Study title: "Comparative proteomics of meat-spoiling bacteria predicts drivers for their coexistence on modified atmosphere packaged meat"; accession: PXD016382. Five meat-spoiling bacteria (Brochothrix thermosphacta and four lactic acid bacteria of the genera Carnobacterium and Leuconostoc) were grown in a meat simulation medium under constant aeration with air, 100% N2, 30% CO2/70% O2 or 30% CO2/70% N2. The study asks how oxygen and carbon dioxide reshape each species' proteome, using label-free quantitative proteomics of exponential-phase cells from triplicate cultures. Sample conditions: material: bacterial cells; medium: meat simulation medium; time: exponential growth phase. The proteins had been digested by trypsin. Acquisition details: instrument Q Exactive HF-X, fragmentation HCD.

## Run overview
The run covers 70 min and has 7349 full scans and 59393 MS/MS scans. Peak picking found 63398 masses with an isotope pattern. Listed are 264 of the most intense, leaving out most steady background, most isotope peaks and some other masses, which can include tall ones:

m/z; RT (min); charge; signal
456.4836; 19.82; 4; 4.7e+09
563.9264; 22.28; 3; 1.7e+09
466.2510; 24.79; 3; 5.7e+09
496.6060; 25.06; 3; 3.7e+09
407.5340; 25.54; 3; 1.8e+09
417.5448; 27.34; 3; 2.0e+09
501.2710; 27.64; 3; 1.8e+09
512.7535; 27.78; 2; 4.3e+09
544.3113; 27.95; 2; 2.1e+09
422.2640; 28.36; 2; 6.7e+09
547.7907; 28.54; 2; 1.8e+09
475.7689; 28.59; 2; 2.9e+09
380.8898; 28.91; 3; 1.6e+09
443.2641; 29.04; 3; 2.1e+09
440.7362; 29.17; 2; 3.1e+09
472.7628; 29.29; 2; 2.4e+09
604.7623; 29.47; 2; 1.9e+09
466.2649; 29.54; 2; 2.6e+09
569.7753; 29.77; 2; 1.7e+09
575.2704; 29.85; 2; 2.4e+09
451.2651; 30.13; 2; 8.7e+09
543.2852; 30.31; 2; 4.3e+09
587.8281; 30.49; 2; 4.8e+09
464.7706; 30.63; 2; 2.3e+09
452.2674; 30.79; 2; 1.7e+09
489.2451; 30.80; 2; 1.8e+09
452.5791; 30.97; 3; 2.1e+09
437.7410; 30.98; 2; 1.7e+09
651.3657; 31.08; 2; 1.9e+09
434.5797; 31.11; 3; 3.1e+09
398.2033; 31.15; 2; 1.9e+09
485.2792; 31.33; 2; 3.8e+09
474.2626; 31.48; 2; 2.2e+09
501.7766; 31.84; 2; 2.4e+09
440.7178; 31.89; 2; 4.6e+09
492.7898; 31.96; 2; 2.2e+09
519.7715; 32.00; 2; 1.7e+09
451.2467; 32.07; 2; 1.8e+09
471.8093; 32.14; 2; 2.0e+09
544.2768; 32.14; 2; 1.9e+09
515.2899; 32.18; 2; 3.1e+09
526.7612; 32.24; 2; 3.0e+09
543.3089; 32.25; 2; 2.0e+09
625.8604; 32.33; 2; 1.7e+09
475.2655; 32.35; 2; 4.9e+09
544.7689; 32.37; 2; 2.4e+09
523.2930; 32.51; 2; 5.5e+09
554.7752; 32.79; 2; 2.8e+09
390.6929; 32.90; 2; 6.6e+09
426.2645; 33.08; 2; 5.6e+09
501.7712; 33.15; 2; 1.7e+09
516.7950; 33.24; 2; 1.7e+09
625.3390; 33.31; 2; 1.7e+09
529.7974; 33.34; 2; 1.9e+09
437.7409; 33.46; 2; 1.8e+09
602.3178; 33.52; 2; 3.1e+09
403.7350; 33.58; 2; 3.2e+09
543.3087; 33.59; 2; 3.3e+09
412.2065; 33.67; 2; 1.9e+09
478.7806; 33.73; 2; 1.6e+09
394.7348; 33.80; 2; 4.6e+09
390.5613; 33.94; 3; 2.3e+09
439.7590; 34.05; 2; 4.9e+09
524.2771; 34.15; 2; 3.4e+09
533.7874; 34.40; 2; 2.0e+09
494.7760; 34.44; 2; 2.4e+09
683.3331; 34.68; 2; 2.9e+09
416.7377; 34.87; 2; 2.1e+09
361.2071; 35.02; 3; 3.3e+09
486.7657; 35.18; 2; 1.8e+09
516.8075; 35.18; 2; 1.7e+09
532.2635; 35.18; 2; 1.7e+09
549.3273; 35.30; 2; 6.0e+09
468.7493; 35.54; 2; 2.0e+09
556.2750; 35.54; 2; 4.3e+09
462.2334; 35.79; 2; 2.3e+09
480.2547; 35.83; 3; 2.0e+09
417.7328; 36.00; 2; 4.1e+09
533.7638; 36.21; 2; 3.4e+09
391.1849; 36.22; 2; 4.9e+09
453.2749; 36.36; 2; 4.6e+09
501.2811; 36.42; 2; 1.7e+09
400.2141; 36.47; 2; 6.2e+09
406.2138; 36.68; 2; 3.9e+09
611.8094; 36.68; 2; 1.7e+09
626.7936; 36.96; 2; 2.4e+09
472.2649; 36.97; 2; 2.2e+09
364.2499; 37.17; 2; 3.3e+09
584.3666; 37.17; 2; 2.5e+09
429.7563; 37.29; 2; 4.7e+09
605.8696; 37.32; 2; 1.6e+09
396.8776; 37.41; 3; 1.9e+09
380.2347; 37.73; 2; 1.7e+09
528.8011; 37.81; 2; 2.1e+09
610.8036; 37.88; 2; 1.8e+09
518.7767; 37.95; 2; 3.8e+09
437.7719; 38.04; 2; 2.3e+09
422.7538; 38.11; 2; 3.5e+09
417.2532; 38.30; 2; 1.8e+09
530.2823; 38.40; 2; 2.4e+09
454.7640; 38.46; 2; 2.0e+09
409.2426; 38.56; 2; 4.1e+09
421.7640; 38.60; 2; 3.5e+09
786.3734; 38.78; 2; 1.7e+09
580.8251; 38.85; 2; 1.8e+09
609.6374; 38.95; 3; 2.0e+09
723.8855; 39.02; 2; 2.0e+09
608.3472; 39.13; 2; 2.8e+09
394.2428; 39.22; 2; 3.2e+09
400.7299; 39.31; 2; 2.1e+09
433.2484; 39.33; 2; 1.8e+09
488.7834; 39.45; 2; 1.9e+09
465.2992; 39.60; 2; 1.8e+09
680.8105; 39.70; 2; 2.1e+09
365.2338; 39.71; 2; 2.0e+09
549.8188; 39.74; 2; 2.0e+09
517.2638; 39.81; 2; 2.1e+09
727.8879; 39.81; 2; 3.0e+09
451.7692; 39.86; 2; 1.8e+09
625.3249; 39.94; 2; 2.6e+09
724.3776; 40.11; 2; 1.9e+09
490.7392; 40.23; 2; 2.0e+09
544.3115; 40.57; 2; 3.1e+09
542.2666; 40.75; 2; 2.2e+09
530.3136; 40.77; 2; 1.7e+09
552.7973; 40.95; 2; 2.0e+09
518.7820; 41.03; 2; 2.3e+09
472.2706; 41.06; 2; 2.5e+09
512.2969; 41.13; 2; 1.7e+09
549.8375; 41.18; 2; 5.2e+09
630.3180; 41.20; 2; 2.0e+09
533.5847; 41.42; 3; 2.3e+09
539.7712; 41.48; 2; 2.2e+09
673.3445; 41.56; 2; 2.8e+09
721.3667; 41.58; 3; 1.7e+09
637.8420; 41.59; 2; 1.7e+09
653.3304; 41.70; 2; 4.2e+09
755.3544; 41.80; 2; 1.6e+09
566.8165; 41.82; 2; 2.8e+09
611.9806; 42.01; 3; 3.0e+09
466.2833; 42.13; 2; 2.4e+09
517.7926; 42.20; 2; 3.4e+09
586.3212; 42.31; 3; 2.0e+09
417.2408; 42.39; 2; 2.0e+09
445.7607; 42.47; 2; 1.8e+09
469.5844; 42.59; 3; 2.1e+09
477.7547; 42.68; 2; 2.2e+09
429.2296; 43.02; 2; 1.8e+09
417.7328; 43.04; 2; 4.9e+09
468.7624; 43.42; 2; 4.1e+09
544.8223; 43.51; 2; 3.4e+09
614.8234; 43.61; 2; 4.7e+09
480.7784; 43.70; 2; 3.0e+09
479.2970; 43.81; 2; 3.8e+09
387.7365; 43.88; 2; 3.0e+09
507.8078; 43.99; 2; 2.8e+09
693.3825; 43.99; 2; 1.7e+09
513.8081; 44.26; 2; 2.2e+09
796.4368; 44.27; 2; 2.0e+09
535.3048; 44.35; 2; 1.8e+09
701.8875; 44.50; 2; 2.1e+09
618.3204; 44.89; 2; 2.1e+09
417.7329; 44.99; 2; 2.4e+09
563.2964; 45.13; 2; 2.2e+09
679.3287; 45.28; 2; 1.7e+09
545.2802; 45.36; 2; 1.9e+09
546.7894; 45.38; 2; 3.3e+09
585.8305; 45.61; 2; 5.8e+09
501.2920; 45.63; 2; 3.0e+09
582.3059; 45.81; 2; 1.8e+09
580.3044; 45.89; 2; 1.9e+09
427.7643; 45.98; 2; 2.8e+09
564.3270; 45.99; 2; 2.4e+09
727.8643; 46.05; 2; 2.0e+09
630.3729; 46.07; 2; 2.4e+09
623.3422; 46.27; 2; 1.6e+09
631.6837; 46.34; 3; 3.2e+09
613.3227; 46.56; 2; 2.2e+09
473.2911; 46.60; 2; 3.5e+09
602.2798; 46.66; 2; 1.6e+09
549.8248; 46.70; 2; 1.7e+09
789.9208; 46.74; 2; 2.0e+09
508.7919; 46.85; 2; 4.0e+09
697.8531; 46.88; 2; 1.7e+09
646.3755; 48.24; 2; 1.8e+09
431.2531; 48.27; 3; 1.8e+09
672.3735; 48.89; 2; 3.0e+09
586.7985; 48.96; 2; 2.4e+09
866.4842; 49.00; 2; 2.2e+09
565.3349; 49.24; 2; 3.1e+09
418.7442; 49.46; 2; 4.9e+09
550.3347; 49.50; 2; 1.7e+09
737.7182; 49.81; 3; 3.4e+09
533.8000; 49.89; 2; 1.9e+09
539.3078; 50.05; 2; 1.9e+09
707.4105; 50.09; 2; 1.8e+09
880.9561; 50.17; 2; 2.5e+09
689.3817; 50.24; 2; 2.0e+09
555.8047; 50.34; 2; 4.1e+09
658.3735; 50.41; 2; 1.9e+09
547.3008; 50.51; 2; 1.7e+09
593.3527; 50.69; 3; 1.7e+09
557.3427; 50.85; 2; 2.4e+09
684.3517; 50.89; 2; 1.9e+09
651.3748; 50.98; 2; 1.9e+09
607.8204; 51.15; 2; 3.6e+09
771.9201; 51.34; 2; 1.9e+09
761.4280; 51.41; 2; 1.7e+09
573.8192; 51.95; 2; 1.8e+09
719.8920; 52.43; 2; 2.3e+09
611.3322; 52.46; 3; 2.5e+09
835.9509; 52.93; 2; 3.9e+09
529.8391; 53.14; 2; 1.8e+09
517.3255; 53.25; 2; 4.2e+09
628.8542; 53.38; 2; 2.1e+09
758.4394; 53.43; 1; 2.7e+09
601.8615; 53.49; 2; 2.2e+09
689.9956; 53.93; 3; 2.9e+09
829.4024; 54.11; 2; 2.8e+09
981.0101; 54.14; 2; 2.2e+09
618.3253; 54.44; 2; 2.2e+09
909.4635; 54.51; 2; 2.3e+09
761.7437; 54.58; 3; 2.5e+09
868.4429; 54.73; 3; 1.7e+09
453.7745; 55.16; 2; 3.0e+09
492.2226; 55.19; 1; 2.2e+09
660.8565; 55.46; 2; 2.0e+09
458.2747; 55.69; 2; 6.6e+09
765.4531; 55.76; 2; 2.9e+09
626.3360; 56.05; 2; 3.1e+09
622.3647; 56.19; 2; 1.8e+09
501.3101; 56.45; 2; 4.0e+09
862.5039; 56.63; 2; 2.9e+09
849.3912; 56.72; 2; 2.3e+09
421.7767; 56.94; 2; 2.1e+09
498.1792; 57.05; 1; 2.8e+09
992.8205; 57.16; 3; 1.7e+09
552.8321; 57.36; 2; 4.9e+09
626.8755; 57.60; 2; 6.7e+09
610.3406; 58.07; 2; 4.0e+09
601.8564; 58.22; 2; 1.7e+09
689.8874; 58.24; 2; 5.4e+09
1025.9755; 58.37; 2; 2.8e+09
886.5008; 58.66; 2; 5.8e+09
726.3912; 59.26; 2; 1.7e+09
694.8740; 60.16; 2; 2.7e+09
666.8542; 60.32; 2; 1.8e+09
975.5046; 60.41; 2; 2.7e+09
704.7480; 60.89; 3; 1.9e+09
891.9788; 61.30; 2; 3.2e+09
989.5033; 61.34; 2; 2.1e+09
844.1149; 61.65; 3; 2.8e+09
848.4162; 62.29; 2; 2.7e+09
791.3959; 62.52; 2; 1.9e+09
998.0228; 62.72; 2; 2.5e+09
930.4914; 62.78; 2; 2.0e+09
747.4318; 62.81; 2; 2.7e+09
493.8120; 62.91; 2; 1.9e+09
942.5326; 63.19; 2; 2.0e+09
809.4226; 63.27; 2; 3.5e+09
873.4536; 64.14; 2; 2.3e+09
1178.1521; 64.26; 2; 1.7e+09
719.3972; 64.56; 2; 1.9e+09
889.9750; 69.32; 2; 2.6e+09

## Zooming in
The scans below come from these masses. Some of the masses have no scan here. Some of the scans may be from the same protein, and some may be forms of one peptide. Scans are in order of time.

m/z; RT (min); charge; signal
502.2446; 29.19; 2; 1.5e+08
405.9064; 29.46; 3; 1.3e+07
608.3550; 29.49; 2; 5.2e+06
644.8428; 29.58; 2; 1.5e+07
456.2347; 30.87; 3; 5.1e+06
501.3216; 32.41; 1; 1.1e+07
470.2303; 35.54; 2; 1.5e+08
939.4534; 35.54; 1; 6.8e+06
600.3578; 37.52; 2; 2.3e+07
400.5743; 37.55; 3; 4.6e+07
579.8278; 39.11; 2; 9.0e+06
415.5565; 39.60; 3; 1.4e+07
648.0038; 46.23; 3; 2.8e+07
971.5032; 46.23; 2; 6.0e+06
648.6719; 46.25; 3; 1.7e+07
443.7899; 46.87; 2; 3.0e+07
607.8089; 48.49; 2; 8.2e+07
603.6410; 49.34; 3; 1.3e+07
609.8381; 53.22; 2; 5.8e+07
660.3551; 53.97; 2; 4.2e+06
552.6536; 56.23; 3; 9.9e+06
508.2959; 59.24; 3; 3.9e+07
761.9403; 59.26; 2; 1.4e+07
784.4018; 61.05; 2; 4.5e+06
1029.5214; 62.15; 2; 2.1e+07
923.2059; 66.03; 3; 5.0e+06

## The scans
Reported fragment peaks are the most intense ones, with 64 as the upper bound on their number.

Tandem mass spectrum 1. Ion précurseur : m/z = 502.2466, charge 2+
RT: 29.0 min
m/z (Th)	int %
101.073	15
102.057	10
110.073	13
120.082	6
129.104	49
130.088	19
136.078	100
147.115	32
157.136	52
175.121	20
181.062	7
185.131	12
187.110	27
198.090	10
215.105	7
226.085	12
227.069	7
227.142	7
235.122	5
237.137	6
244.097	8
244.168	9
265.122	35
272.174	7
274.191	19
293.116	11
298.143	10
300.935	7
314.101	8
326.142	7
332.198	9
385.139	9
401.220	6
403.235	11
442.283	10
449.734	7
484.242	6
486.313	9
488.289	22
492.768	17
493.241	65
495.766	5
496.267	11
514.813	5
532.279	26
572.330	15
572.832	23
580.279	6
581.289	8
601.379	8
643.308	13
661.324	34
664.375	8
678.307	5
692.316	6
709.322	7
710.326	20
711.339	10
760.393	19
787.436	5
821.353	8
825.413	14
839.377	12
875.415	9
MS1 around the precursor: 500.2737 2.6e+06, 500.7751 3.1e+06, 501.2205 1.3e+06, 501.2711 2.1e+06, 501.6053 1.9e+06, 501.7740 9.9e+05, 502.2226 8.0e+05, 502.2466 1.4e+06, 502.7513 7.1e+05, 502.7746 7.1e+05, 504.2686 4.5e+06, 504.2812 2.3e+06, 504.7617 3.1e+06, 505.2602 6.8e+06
Proposed peptide: QDVEEEVR
Estimated confidence: 99%
Peak identities:
101.073: a1
102.057: E immonium
175.121: y1
226.085: b2-H2O
227.069: b2-NH3
244.097: b2
274.191: y2
326.142: b3-NH3
403.235: y3
493.241: parent-H2O^2
532.279: y4
643.308: y5-H2O
661.324: y5
760.393: y6
875.415: y7

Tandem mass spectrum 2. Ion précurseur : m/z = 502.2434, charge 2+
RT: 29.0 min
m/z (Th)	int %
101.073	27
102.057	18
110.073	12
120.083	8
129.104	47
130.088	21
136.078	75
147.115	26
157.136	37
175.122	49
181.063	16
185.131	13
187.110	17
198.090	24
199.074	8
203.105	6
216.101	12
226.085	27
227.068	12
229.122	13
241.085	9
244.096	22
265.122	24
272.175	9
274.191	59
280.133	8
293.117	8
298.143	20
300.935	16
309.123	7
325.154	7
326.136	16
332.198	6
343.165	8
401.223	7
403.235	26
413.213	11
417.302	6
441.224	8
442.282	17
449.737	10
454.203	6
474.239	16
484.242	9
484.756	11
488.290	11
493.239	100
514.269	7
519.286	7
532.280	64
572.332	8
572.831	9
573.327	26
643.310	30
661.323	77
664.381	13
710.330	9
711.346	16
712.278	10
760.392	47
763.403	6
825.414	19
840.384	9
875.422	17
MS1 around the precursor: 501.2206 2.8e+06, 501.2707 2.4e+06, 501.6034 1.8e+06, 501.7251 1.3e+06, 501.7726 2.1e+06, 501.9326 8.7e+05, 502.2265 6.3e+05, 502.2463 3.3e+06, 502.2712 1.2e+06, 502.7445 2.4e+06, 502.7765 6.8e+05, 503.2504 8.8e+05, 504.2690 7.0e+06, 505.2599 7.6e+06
The same precursor as scan 1 and at about the same time. Shared peaks include scan 1's b2, y1, y2, y3, y4, y5, y6 and y7.
Proposed peptide: QDVEEEVR
Estimated confidence: 99%
Peak identities:
101.073: a1
102.057: E immonium
175.122: y1
216.101: a2
226.085: b2-H2O
227.068: b2-NH3
229.122: int. VE
244.096: b2
274.191: y2
325.154: b3-H2O
326.136: b3-NH3
343.165: b3
403.235: y3
454.203: b4-H2O
493.239: parent-H2O^2
514.269: y4-H2O
532.280: y4
643.310: y5-H2O
661.323: y5
760.392: y6
875.422: y7

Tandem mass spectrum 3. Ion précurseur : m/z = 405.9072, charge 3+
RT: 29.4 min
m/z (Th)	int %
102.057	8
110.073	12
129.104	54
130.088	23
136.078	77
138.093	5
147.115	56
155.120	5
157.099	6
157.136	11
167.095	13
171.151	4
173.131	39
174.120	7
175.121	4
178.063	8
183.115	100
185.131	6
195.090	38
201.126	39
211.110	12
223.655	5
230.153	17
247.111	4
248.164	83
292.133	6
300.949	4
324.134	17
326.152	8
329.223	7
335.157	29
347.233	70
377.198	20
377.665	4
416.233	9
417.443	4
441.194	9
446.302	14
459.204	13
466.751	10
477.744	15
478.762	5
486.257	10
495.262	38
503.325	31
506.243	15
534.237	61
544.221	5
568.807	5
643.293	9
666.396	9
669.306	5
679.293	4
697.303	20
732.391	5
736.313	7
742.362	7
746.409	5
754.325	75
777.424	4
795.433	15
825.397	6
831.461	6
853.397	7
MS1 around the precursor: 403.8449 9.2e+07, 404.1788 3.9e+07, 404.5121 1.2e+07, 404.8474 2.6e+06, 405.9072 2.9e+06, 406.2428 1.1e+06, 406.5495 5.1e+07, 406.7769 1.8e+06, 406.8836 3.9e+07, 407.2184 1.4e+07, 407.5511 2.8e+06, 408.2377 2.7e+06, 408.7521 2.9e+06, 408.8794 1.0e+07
Proposed peptide: TVAIVANM(+15.99)KPR
Estimated confidence: 90%
Peak identities:
173.131: a2
175.121: y1
183.115: b2-H2O
201.126: b2
416.233: y7^2
732.391: y6
831.461: y7

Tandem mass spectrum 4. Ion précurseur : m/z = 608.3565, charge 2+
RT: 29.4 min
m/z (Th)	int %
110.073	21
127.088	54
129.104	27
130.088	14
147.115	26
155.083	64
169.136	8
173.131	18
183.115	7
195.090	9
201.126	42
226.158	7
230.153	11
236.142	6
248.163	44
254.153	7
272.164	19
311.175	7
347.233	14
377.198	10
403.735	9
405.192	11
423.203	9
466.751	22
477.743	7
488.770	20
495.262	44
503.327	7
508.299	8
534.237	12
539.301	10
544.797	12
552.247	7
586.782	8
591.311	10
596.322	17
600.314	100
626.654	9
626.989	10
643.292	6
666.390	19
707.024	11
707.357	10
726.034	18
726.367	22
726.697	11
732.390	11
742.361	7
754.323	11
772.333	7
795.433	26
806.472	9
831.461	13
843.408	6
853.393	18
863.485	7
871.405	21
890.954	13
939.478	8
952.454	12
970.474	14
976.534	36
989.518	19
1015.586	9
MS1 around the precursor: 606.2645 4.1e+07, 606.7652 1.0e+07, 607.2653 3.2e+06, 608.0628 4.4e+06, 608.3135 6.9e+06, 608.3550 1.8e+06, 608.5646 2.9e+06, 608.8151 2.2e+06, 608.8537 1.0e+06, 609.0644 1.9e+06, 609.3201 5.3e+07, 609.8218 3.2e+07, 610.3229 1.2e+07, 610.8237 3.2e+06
The same neutral mass as scan 3, at another charge and at about the same time. Recurring here: that scan's b2, y6 and y7.
Proposed peptide: TVAIVANM(+15.99)KPR
Estimated confidence: 90%
Peak identities:
173.131: a2
183.115: b2-H2O
201.126: b2
254.153: b3-H2O
272.164: b3
508.299: y9^2
732.390: y6
831.461: y7
1015.586: y9

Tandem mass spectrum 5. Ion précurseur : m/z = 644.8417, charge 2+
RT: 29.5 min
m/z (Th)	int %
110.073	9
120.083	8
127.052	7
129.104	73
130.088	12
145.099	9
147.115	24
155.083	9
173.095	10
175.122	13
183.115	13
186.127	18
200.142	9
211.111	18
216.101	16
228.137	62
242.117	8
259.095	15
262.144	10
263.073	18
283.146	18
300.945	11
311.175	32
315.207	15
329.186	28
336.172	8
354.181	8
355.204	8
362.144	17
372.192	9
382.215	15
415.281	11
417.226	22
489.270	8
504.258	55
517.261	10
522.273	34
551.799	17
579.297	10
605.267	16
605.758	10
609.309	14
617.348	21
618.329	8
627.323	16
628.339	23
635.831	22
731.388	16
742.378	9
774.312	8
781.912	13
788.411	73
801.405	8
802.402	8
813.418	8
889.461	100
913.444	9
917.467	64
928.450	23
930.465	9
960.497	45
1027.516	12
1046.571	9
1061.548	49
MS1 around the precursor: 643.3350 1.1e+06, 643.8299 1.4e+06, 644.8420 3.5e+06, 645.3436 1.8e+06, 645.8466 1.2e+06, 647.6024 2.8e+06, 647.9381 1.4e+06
Proposed peptide: LNTATGNLSGGQR
Estimated confidence: 99%
Peak identities:
145.099: int. TA-CO
155.083: int. TA-H2O
173.095: int. TA
175.122: y1
200.142: a2
211.111: b2-NH3
216.101: int. NT
228.137: b2
311.175: b3-H2O
329.186: b3
372.192: int. GNLS
382.215: b4-H2O
417.226: y4
504.258: y5
522.273: y11-H2O^2
579.297: y12-H2O^2
617.348: y6
635.831: parent-H2O^2
731.388: y7
788.411: y8
889.461: y9
960.497: y10
1061.548: y11

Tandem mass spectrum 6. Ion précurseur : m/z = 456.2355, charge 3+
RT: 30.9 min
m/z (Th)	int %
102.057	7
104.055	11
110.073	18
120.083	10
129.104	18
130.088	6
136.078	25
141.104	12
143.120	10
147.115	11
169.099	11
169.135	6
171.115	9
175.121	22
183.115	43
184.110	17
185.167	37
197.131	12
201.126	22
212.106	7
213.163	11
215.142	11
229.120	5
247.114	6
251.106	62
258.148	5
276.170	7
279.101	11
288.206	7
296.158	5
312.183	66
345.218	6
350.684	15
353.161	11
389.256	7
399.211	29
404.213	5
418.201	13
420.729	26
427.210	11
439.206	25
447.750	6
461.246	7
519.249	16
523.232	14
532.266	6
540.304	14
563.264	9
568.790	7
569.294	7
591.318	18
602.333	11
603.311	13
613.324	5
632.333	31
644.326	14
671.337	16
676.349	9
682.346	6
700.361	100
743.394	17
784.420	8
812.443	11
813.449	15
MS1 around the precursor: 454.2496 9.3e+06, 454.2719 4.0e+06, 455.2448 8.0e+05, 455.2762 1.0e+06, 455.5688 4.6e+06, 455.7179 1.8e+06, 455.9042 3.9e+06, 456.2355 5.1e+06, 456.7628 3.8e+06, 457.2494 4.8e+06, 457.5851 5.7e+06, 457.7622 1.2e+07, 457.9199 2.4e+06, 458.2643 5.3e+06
Proposed peptide: EVTNHIMIDHR isolated at M+2
Estimated confidence: 99%
Peak identities:
102.057: a1
104.055: M immonium
110.073: H immonium
175.121: y1
201.126: a2
229.120: b2
312.183: y2
353.161: int. TNH
427.210: y3
461.246: y7^2
540.304: y4
563.264: b5-H2O
568.790: y9^2
569.294: y9^2 iso1
671.337: y5
676.349: b6-H2O
784.420: y6

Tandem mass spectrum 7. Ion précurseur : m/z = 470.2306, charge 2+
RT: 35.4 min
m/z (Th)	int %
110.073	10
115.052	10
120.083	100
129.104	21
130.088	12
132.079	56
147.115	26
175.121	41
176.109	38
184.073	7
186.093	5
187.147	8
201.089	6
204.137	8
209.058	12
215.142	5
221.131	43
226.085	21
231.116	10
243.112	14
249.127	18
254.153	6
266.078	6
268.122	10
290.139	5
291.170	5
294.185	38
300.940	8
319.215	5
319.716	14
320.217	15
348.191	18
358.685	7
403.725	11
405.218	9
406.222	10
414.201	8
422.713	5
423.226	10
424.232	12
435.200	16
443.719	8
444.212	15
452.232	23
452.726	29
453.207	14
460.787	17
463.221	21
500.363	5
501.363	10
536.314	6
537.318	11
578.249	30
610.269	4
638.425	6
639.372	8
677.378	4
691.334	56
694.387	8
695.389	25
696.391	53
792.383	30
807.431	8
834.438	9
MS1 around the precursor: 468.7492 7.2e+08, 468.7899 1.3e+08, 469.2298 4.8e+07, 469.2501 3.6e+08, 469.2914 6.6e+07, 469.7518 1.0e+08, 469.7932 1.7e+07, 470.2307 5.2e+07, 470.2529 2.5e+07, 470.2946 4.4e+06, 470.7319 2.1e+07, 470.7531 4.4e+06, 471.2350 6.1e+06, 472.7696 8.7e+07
Proposed peptide: FTLDDGSGK
Estimated confidence: 99%
Peak identities:
120.083: F immonium
129.104: y1-H2O
130.088: y1-NH3
147.115: y1
204.137: y2
221.131: a2
231.116: b2-H2O
249.127: b2
291.170: y3
348.191: y4
463.221: y5
578.249: y6
691.334: y7
792.383: y8

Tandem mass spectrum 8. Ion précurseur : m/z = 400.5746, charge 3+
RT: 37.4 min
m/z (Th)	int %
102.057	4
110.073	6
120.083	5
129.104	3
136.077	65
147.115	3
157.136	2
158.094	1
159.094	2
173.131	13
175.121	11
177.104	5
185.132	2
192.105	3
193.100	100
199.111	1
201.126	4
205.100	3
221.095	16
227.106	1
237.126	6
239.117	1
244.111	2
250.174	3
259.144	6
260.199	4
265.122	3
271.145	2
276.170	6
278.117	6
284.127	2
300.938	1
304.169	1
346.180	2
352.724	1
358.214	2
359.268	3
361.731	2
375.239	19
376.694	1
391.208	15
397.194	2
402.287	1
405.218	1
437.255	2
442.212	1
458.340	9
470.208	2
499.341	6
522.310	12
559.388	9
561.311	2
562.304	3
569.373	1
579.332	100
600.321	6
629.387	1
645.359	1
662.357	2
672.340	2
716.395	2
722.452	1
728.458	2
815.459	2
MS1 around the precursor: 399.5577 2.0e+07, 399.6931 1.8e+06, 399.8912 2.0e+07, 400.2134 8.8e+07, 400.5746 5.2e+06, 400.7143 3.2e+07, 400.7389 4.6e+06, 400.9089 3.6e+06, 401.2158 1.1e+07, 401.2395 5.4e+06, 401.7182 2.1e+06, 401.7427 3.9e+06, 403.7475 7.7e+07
Against scan 4, this peptide measures about 16.00 Da lighter. Shared peaks include scan 4's b2. Moved by the same mass: that scan's y6 to 716.395, y7 to 815.459.
Proposed peptide: TVAIVANMKPR
Estimated confidence: 90%
Peak identities:
158.094: y1-NH3
173.131: a2
175.121: y1
201.126: b2
645.359: y5
716.395: y6
815.459: y7
Further peaks fit a co-eluting peptide: GYGFVTR (2+, m/z 400.21): b2 221.095, y2 276.170, b3 278.117, y3 375.239, y4 522.310, y5 579.332

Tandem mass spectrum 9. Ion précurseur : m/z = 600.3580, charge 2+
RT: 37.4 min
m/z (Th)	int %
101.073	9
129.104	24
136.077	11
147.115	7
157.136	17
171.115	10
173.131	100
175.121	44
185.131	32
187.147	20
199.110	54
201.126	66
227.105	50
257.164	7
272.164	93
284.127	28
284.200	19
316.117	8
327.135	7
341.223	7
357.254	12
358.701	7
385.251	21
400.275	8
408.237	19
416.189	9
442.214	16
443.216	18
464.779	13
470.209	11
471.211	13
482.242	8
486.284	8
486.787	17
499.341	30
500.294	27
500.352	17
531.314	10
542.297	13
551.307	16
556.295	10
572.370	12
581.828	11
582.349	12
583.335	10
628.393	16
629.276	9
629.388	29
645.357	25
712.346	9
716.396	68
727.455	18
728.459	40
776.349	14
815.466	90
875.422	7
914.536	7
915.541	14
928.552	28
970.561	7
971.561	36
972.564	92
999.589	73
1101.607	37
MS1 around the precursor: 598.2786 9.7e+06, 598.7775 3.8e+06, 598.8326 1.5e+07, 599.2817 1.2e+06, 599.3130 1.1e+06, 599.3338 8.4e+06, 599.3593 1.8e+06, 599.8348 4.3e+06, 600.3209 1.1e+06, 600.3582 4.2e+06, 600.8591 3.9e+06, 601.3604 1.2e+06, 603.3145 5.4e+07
Same neutral mass as scan 8, at another charge and at about the same time. Shared peaks include that scan's b2, y1, y5, y6 and y7.
Proposed peptide: TVAIVANMKPR
Estimated confidence: 99%
Peak identities:
157.136: int. AI-CO
171.115: int. VA
173.131: a2
175.121: y1
185.131: int. AI
201.126: b2
272.164: b3
284.200: int. VAI
357.254: a4
358.701: y6^2
385.251: b4
400.275: y3
408.237: y7^2
464.779: y8^2
500.294: y9^2
531.314: y4
645.357: y5
716.396: y6
815.466: y7
928.552: y8
999.589: y9

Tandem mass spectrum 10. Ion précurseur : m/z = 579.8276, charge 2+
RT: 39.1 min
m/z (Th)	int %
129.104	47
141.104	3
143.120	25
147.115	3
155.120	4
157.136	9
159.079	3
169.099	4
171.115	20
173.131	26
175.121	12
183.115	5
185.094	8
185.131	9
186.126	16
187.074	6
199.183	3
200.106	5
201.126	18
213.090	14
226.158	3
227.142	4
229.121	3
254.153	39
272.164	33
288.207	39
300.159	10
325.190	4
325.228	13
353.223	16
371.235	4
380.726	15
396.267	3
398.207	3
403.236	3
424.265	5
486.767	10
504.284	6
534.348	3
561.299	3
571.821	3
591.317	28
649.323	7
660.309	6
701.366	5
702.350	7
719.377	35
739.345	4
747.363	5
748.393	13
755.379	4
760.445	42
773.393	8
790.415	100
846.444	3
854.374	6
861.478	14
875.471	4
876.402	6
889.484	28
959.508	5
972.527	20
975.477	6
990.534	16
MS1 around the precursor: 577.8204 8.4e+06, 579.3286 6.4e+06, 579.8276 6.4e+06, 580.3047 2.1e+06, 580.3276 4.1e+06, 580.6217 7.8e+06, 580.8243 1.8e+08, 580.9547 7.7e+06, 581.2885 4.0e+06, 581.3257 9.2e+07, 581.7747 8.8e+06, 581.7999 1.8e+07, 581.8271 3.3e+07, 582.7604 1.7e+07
Proposed peptide: GKPDPEIFVR isolated at M+1
Estimated confidence: 98%
Peak identities:
169.099: b2-NH3
175.121: y1
186.126: b2
380.726: y6^2
398.207: b4
486.767: y8^2
534.348: y4
719.377: b7-H2O
760.445: y6
875.471: y7
972.527: y8

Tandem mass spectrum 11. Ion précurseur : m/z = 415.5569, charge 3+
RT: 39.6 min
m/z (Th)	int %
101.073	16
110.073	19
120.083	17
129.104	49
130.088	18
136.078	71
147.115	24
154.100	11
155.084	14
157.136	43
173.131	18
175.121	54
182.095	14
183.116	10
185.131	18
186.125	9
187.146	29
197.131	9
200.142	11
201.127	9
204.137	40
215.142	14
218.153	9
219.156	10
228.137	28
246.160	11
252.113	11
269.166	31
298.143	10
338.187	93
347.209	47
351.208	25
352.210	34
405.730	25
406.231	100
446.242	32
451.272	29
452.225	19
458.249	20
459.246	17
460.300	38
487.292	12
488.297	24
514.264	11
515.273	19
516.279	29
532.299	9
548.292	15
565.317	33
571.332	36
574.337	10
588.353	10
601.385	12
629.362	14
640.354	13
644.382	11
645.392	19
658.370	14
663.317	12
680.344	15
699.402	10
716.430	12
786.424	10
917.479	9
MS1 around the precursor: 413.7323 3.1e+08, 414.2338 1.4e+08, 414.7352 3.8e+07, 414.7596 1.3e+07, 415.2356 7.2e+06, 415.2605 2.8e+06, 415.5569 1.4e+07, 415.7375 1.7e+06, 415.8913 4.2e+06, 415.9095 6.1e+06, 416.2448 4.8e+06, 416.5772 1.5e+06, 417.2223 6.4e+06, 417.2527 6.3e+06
Proposed peptide: SLHNLDNLYR
Estimated confidence: 99%
Peak identities:
110.073: H immonium
136.078: Y immonium
173.131: a2
175.121: y1
183.116: b2-H2O
201.127: b2
338.187: b3
451.272: y3
548.292: b5-NH3
565.317: b5
663.317: b6-NH3
680.344: b6
Further peaks fit a co-eluting peptide: KPMTLSQLTAR (3+, m/z 415.91): y2 246.160, y3 347.209, b4 458.249, b5 571.332, y5 588.353, b6 658.370, b7 786.424

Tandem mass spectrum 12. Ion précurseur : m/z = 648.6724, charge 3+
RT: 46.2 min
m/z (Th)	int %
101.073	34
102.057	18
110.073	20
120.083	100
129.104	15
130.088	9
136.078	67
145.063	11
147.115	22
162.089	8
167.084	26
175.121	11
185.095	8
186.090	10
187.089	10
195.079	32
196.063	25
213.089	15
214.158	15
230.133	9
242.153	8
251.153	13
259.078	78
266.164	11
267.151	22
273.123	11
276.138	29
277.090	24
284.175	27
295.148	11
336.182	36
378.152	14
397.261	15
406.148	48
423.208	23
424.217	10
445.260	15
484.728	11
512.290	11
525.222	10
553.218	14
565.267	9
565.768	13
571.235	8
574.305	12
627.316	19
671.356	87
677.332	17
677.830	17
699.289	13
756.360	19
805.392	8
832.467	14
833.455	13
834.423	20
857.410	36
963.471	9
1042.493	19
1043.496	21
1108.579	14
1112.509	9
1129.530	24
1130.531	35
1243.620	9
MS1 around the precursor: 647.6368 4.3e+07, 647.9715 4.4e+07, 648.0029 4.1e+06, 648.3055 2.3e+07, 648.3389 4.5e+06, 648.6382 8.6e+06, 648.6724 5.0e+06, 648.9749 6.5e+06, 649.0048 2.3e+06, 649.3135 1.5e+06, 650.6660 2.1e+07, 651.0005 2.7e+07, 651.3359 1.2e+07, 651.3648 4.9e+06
Proposed peptide: KIYEQLGFEYPENGVR isolated at M+2
Estimated confidence: 90%
Peak identities:
101.073: Q immonium
102.057: E immonium
120.083: F immonium
136.078: Y immonium
175.121: y1
336.182: y6^2
445.260: y4
574.305: y5
627.316: b10-H2O^2
671.356: y6
832.467: b7
834.423: y7
963.471: y8
1108.579: b9

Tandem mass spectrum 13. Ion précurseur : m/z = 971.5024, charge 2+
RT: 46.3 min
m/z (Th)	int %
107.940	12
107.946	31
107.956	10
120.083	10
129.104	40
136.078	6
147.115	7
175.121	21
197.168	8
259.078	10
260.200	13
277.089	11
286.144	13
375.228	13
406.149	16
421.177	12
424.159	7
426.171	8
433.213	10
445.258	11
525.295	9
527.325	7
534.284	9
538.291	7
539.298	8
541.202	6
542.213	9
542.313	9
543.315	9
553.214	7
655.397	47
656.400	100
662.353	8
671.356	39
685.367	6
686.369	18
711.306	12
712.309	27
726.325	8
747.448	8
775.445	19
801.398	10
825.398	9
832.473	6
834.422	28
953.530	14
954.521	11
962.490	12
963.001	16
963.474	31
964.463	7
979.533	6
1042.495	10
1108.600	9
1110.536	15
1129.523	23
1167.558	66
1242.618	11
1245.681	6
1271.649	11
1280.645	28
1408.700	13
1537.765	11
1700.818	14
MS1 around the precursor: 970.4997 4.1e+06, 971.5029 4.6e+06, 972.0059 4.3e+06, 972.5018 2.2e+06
Proposed peptide: KIYEQLGFEYPENGVR
Estimated confidence: 99%
Peak identities:
120.083: F immonium
136.078: Y immonium
175.121: y1
421.177: int. YEQ
445.258: y4
671.356: y6
747.448: a6
775.445: b6
832.473: b7
834.422: y7
962.490: parent-H2O^2
963.474: y8
979.533: b8
1110.536: y9
1167.558: y10
1271.649: b10
1280.645: y11
1408.700: y12
1700.818: y14

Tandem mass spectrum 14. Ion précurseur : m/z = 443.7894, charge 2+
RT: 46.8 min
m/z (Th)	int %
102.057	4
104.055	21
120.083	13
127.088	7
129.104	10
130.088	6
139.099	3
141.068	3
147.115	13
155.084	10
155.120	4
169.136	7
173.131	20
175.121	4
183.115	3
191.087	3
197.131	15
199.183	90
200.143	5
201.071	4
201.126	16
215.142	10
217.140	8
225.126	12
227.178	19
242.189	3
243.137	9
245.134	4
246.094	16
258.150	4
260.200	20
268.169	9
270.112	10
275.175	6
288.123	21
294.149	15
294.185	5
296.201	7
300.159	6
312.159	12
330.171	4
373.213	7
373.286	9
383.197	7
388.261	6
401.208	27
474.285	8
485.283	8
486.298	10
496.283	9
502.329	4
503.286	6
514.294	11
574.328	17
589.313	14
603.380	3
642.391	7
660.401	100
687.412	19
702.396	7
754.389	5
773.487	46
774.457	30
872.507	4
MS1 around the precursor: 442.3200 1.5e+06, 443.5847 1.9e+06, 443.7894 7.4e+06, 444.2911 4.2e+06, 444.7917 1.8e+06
Proposed peptide: ILGTEILK
Estimated confidence: 99%
Peak identities:
102.057: E immonium
129.104: y1-H2O
130.088: y1-NH3
147.115: y1
199.183: a2
215.142: int. EI-CO
225.126: int. EI-H2O
227.178: b2
242.189: y2-H2O
243.137: int. EI
260.200: y2
270.112: int. GTE-H2O
288.123: int. GTE
373.286: y3
401.208: int. LGTE
486.298: a5
496.283: b5-H2O
502.329: y4
514.294: b5
603.380: y5
642.391: y6-H2O
660.401: y6
773.487: y7

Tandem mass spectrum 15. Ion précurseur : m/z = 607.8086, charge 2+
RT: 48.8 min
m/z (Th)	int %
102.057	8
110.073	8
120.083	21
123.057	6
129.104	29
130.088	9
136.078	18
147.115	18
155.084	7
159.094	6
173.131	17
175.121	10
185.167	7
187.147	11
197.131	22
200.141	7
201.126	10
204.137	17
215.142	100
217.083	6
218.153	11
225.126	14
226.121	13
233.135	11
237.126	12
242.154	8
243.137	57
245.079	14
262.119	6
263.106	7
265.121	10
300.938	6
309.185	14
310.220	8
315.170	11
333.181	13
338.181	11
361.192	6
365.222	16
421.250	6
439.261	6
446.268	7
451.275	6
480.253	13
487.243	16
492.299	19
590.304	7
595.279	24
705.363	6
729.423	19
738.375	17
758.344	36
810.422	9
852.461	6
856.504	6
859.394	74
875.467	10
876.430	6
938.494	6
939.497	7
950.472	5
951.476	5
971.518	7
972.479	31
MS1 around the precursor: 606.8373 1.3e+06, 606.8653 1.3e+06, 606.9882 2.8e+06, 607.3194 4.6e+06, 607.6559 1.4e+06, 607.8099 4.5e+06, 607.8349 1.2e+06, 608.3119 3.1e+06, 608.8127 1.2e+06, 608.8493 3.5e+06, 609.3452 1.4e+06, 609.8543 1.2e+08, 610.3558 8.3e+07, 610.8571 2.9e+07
Proposed peptide: ELITYDDFAK
Estimated confidence: 99%
Peak identities:
102.057: a1
120.083: F immonium
129.104: y1-H2O
130.088: y1-NH3
136.078: Y immonium
147.115: y1
200.141: y2-H2O
201.126: y2-NH3
215.142: a2
218.153: y2
225.126: b2-H2O
237.126: int. TY-CO
243.137: b2
263.106: int. DF
265.121: int. TY
365.222: y3
439.261: b4-H2O
480.253: y4
595.279: y5
758.344: y6
859.394: y7
972.479: y8
Further peaks fit a co-eluting peptide: LSHISTGGGASLEYLEGK (3+, m/z 606.99): y2 204.137, y3 333.181, y4 446.268, b4 451.275, y6 738.375, b9 810.422, y8 938.494

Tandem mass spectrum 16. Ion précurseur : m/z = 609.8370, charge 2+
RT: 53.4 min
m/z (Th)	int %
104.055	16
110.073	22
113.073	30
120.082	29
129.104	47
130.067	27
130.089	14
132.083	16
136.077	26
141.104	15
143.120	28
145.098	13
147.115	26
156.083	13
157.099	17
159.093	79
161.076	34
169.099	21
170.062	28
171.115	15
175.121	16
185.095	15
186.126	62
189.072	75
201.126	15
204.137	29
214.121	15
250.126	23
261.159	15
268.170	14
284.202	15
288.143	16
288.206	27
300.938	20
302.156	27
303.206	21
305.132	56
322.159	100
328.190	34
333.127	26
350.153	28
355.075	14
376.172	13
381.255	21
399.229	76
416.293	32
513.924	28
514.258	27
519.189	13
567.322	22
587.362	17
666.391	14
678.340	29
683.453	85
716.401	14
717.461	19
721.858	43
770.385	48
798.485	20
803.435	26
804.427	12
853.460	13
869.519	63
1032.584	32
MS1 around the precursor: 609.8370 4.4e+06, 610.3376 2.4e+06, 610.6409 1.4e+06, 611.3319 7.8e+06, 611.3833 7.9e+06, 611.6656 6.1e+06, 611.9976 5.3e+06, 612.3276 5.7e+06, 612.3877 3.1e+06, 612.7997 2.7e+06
Proposed peptide: WYADPAVLVGK
Estimated confidence: 99%
Peak identities:
129.104: y1-H2O
130.089: y1-NH3
136.077: Y immonium
147.115: y1
159.093: W immonium
186.126: y2-H2O
204.137: y2
268.170: int. PAV
284.202: int. AVL
303.206: y3
322.159: a2
350.153: b2
381.255: int. PAVL
416.293: y4
683.453: y7
798.485: y8
869.519: y9
1032.584: y10

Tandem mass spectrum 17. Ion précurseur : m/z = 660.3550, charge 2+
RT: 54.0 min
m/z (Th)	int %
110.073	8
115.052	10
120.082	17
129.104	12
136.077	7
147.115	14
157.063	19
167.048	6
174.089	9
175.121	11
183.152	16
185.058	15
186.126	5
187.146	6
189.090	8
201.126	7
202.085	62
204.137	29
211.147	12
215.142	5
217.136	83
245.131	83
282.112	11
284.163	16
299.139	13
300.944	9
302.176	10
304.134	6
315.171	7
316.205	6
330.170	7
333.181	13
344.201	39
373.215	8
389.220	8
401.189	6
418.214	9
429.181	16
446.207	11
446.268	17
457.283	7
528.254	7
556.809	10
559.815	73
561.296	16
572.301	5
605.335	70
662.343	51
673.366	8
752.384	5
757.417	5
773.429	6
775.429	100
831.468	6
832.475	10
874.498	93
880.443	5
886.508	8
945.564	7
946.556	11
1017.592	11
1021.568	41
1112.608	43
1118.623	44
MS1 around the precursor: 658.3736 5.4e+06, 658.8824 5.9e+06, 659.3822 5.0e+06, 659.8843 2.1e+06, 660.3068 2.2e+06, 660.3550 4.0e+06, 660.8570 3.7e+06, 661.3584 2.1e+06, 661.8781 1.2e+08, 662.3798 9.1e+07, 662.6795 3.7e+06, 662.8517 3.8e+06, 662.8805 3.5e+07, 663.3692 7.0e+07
Proposed peptide: unassigned

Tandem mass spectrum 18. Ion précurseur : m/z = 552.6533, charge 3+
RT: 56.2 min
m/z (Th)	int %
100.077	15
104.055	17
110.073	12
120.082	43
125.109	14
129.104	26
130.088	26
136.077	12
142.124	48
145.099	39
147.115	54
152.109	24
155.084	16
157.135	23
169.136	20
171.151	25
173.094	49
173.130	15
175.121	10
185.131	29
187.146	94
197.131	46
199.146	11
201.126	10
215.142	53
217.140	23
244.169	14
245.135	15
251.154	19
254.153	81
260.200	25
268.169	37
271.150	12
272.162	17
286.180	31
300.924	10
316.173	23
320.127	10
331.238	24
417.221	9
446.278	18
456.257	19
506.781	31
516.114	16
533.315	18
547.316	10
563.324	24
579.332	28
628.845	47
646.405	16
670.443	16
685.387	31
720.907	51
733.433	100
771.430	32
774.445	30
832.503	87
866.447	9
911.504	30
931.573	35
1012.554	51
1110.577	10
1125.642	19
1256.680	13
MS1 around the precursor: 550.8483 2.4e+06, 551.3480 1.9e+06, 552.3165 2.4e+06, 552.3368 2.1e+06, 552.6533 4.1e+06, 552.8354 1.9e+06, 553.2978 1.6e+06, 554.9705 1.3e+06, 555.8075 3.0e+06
Proposed peptide: LTALMITHNLTDALK isolated at M+1
Estimated confidence: 99%
Peak identities:
104.055: M immonium
110.073: H immonium
129.104: y1-H2O
130.088: y1-NH3
145.099: int. TA-CO
147.115: y1
155.084: int. TA-H2O
157.135: int. AL-CO
173.094: int. TA
185.131: int. AL
187.146: a2
197.131: b2-H2O
215.142: b2
217.140: int. LM-CO
245.135: int. LM
260.200: y2
268.169: b3-H2O
286.180: b3
316.173: int. ALM
331.238: y3
417.221: int. TALM
456.257: y8^2
506.781: y9^2
547.316: y5
563.324: y10^2
628.845: y11^2
685.387: y12^2
720.907: y13^2
771.430: y14^2
774.445: y7
911.504: y8
1012.554: y9
1125.642: y10
1256.680: y11

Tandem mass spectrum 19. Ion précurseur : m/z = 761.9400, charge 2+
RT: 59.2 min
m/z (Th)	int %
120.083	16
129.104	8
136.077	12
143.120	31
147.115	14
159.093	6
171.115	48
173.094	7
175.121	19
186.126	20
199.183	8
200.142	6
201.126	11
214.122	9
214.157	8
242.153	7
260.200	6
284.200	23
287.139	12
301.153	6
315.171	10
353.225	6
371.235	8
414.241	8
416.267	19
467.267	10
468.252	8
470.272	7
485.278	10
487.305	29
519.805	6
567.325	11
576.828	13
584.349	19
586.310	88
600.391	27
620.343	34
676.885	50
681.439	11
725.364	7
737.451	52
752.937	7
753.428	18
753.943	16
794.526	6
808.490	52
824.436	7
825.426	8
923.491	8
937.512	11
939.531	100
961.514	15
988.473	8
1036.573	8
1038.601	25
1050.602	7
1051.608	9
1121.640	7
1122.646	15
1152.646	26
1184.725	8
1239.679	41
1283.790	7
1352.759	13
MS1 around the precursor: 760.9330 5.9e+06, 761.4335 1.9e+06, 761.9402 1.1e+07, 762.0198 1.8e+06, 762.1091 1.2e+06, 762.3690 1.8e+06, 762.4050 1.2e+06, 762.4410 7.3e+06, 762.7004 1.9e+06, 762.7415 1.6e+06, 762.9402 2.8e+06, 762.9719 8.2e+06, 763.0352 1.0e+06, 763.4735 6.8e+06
Proposed peptide: AVLSNVMAHLAGALR
Estimated confidence: 99%
Peak identities:
143.120: a2
171.115: b2
175.121: y1
186.126: int. NV-CO
201.126: int. LS
214.122: int. NV
242.153: int. LAG
284.200: b3
301.153: int. SNV
315.171: int. LSN
353.225: b4-H2O
371.235: b4
414.241: int. VLSN
416.267: y4
467.267: b5-H2O
468.252: b5-NH3
470.272: y9^2
485.278: b5
487.305: y5
519.805: y10^2
567.325: b6-NH3
576.828: y11^2
584.349: b6
600.391: y6
620.343: y12^2
676.885: y13^2
737.451: y7
752.937: parent-H2O^2
753.428: parent-NH3^2
808.490: y8
923.491: b9
939.531: y9
1036.573: b10
1038.601: y10
1152.646: y11
1239.679: y12
1352.759: y13

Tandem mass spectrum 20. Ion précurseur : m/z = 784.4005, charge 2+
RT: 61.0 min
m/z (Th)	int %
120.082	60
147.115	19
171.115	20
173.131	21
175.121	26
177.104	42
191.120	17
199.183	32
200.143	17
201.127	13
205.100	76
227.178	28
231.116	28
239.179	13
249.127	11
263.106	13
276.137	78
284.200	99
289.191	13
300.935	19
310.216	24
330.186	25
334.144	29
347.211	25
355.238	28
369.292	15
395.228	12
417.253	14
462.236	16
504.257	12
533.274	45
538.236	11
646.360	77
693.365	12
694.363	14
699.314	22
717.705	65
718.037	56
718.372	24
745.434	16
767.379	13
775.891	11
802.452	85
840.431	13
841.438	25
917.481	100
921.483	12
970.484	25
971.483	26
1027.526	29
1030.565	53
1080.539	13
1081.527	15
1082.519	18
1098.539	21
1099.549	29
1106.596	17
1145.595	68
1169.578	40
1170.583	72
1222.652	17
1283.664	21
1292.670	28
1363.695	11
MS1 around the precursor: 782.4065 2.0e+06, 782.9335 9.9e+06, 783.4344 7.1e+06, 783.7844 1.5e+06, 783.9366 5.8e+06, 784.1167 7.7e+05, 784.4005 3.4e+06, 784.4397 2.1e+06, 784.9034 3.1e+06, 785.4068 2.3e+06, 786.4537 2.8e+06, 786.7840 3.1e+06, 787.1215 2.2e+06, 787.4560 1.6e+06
Proposed peptide: GFAFDLDGVIADTAR
Estimated confidence: 99%
Peak identities:
120.082: F immonium
175.121: y1
177.104: a2
205.100: b2
263.106: int. FD
276.137: b3
334.144: int. AFD
347.211: y3
462.236: y4
533.274: y5
538.236: b5
646.360: y6
745.434: y7
775.891: parent-NH3^2
802.452: y8
917.481: y9
1030.565: y10
1145.595: y11
1292.670: y12
1363.695: y13
Further peaks fit a co-eluting peptide: LGLLAQEFFEQAAK (2+, m/z 782.93): y1 147.115, b2 171.115, b3 284.200, y3 289.191, y4 417.253, y6 693.365, y7 840.431

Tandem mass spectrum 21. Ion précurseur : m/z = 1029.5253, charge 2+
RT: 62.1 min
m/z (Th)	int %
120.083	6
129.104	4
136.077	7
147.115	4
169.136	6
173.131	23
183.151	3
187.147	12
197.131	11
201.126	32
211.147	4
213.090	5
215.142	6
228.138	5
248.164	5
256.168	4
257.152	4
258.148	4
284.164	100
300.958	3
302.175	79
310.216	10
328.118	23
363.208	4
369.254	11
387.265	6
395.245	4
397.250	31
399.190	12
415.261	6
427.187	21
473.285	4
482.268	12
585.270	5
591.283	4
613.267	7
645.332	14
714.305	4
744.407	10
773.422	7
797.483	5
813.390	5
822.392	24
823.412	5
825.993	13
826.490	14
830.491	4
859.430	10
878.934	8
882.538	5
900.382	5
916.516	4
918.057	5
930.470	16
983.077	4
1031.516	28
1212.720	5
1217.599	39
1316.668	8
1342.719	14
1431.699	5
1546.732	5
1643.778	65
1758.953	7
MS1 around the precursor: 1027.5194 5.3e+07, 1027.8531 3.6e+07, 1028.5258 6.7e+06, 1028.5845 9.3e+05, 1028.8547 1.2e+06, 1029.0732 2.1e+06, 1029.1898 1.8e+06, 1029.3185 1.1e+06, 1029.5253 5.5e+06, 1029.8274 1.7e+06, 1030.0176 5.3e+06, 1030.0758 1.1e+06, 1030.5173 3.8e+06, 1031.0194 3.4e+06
Proposed peptide: SLTLPDDVWTADVYSFTK
Estimated confidence: 99%
Peak identities:
120.083: F immonium
129.104: y1-H2O
136.077: Y immonium
147.115: y1
173.131: a2
183.151: int. LP-CO
187.147: int. LT-CO
197.131: int. LT-H2O
201.126: b2
211.147: int. LP
213.090: int. PD
215.142: int. LT
248.164: y2
284.164: b3-H2O
302.175: b3
328.118: int. PDD
387.265: a4
397.250: b4-H2O
415.261: b4
427.187: int. PDDV
482.268: y4
613.267: int. PDDVW
645.332: y5
744.407: y6
813.390: y14-H2O^2
822.392: y14^2
859.430: y7
878.934: y15^2
930.470: y8
1031.516: y9
1217.599: y10
1316.668: y11
1431.699: y12
1546.732: y13
1643.778: y14

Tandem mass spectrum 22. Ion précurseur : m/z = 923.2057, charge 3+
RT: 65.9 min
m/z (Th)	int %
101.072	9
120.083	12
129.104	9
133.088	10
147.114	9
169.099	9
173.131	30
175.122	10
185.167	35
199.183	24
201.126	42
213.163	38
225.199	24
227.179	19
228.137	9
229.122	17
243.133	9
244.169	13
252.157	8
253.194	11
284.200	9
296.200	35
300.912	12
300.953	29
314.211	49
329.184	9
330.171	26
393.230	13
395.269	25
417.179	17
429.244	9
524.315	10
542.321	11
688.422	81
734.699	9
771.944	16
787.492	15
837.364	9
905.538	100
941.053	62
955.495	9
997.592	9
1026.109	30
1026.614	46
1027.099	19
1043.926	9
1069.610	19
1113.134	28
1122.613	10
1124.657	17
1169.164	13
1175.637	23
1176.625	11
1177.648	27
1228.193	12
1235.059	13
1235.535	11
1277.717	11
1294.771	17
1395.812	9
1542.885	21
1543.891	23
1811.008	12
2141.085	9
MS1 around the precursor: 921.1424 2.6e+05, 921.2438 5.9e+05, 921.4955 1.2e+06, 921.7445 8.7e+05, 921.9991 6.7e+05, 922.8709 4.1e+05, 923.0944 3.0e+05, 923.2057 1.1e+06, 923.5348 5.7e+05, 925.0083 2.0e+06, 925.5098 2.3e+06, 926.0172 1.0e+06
Proposed peptide: IVTVESSGIAPAVFTGLSLHVPVVFAR isolated at M+1
Estimated confidence: 99%
Peak identities:
120.083: F immonium
169.099: int. AP
173.131: int. VT-CO
175.122: y1
185.167: a2
201.126: int. VT
213.163: b2
229.122: int. VE
296.200: b3-H2O
314.211: b3
329.184: int. SGIA
330.171: int. TVE
393.230: y3
395.269: b4-H2O
524.315: b5-H2O
542.321: b5
688.422: y6
771.944: y14^2
787.492: y7
905.538: y17^2
941.053: y18^2
997.592: y19^2
1026.109: y20^2
1026.614: y20^2 iso1
1069.610: y21^2
1113.134: y22^2
1124.657: y10
1169.164: y23-NH3^2
1177.648: y23^2
1277.717: y25^2
1294.771: y12
1395.812: y13
1542.885: y14
1543.891: y14 iso1

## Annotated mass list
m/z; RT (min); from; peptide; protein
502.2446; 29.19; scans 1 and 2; QDVEEEVR; metG
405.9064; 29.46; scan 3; TVAIVANM(+15.99)KPR; metG
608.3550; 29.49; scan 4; TVAIVANM(+15.99)KPR; metG
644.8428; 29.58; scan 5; LNTATGNLSGGQR; ABC transporter ATP-binding protein (A0A9Q3SXI7)
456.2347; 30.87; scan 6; EVTNHIMIDHR isolated at M+2; xpt
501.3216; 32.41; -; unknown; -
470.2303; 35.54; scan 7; FTLDDGSGK; metG
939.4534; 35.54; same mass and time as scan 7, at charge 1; FTLDDGSGK; metG
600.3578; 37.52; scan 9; TVAIVANMKPR; metG
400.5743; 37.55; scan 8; TVAIVANMKPR; metG
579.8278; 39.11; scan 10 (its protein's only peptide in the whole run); GKPDPEIFVR isolated at M+1; Beta-phosphoglucomutase (A0ABP2B5B3) (rests on one peptide)
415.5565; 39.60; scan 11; SLHNLDNLYR; Iron-sulfur cluster assembly scaffold protein for SUF system, SufE2 (A0ABP2BD30)
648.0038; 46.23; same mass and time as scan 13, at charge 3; KIYEQLGFEYPENGVR; metG
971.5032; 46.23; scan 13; KIYEQLGFEYPENGVR; metG
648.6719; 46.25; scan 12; KIYEQLGFEYPENGVR isolated at M+2; metG
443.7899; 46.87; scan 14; ILGTEILK; xpt
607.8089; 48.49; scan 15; ELITYDDFAK; metG
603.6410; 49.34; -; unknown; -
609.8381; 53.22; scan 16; WYADPAVLVGK; metG
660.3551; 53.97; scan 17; unknown; -
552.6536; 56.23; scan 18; LTALMITHNLTDALK isolated at M+1; ABC transporter ATP-binding protein (A0A9Q3SXI7)
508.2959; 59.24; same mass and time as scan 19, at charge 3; AVLSNVMAHLAGALR; metG
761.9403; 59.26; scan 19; AVLSNVMAHLAGALR; metG
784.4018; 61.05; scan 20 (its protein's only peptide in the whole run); GFAFDLDGVIADTAR; Beta-phosphoglucomutase (A0ABP2B5B3) (rests on one peptide)
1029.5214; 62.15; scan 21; SLTLPDDVWTADVYSFTK; xpt
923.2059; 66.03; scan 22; IVTVESSGIAPAVFTGLSLHVPVVFAR isolated at M+1; xpt

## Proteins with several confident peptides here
- Scans 1, 2, 3, 4, 7, 8, 9, 12, 13, 15, 16 and 19: 7 peptides of Methionine--tRNA ligase (metG, A0A9Q3XSQ8). These scans cover residues 484-498, 514-529, 555-562, 595-604, 627-635 and 646-667 of its 703 residues.
- Scans 5 and 18: 2 peptides of ABC transporter ATP-binding protein (C122C_1324, A0A9Q3SXI7). These scans cover residues 143-155 and 201-215 of its 251 residues.
- Scans 6, 14, 21 and 22: 4 peptides of Xanthine phosphoribosyltransferase (xpt, A0ABM9V4L2). These scans cover residues 14-21, 54-80 and 84-112 of its 190 residues.
- Scans 10 and 20: 2 peptides of Beta-phosphoglucomutase (C122C_0560, A0ABP2B5B3). These scans cover residues 57-71 and 198-207 of its 271 residues.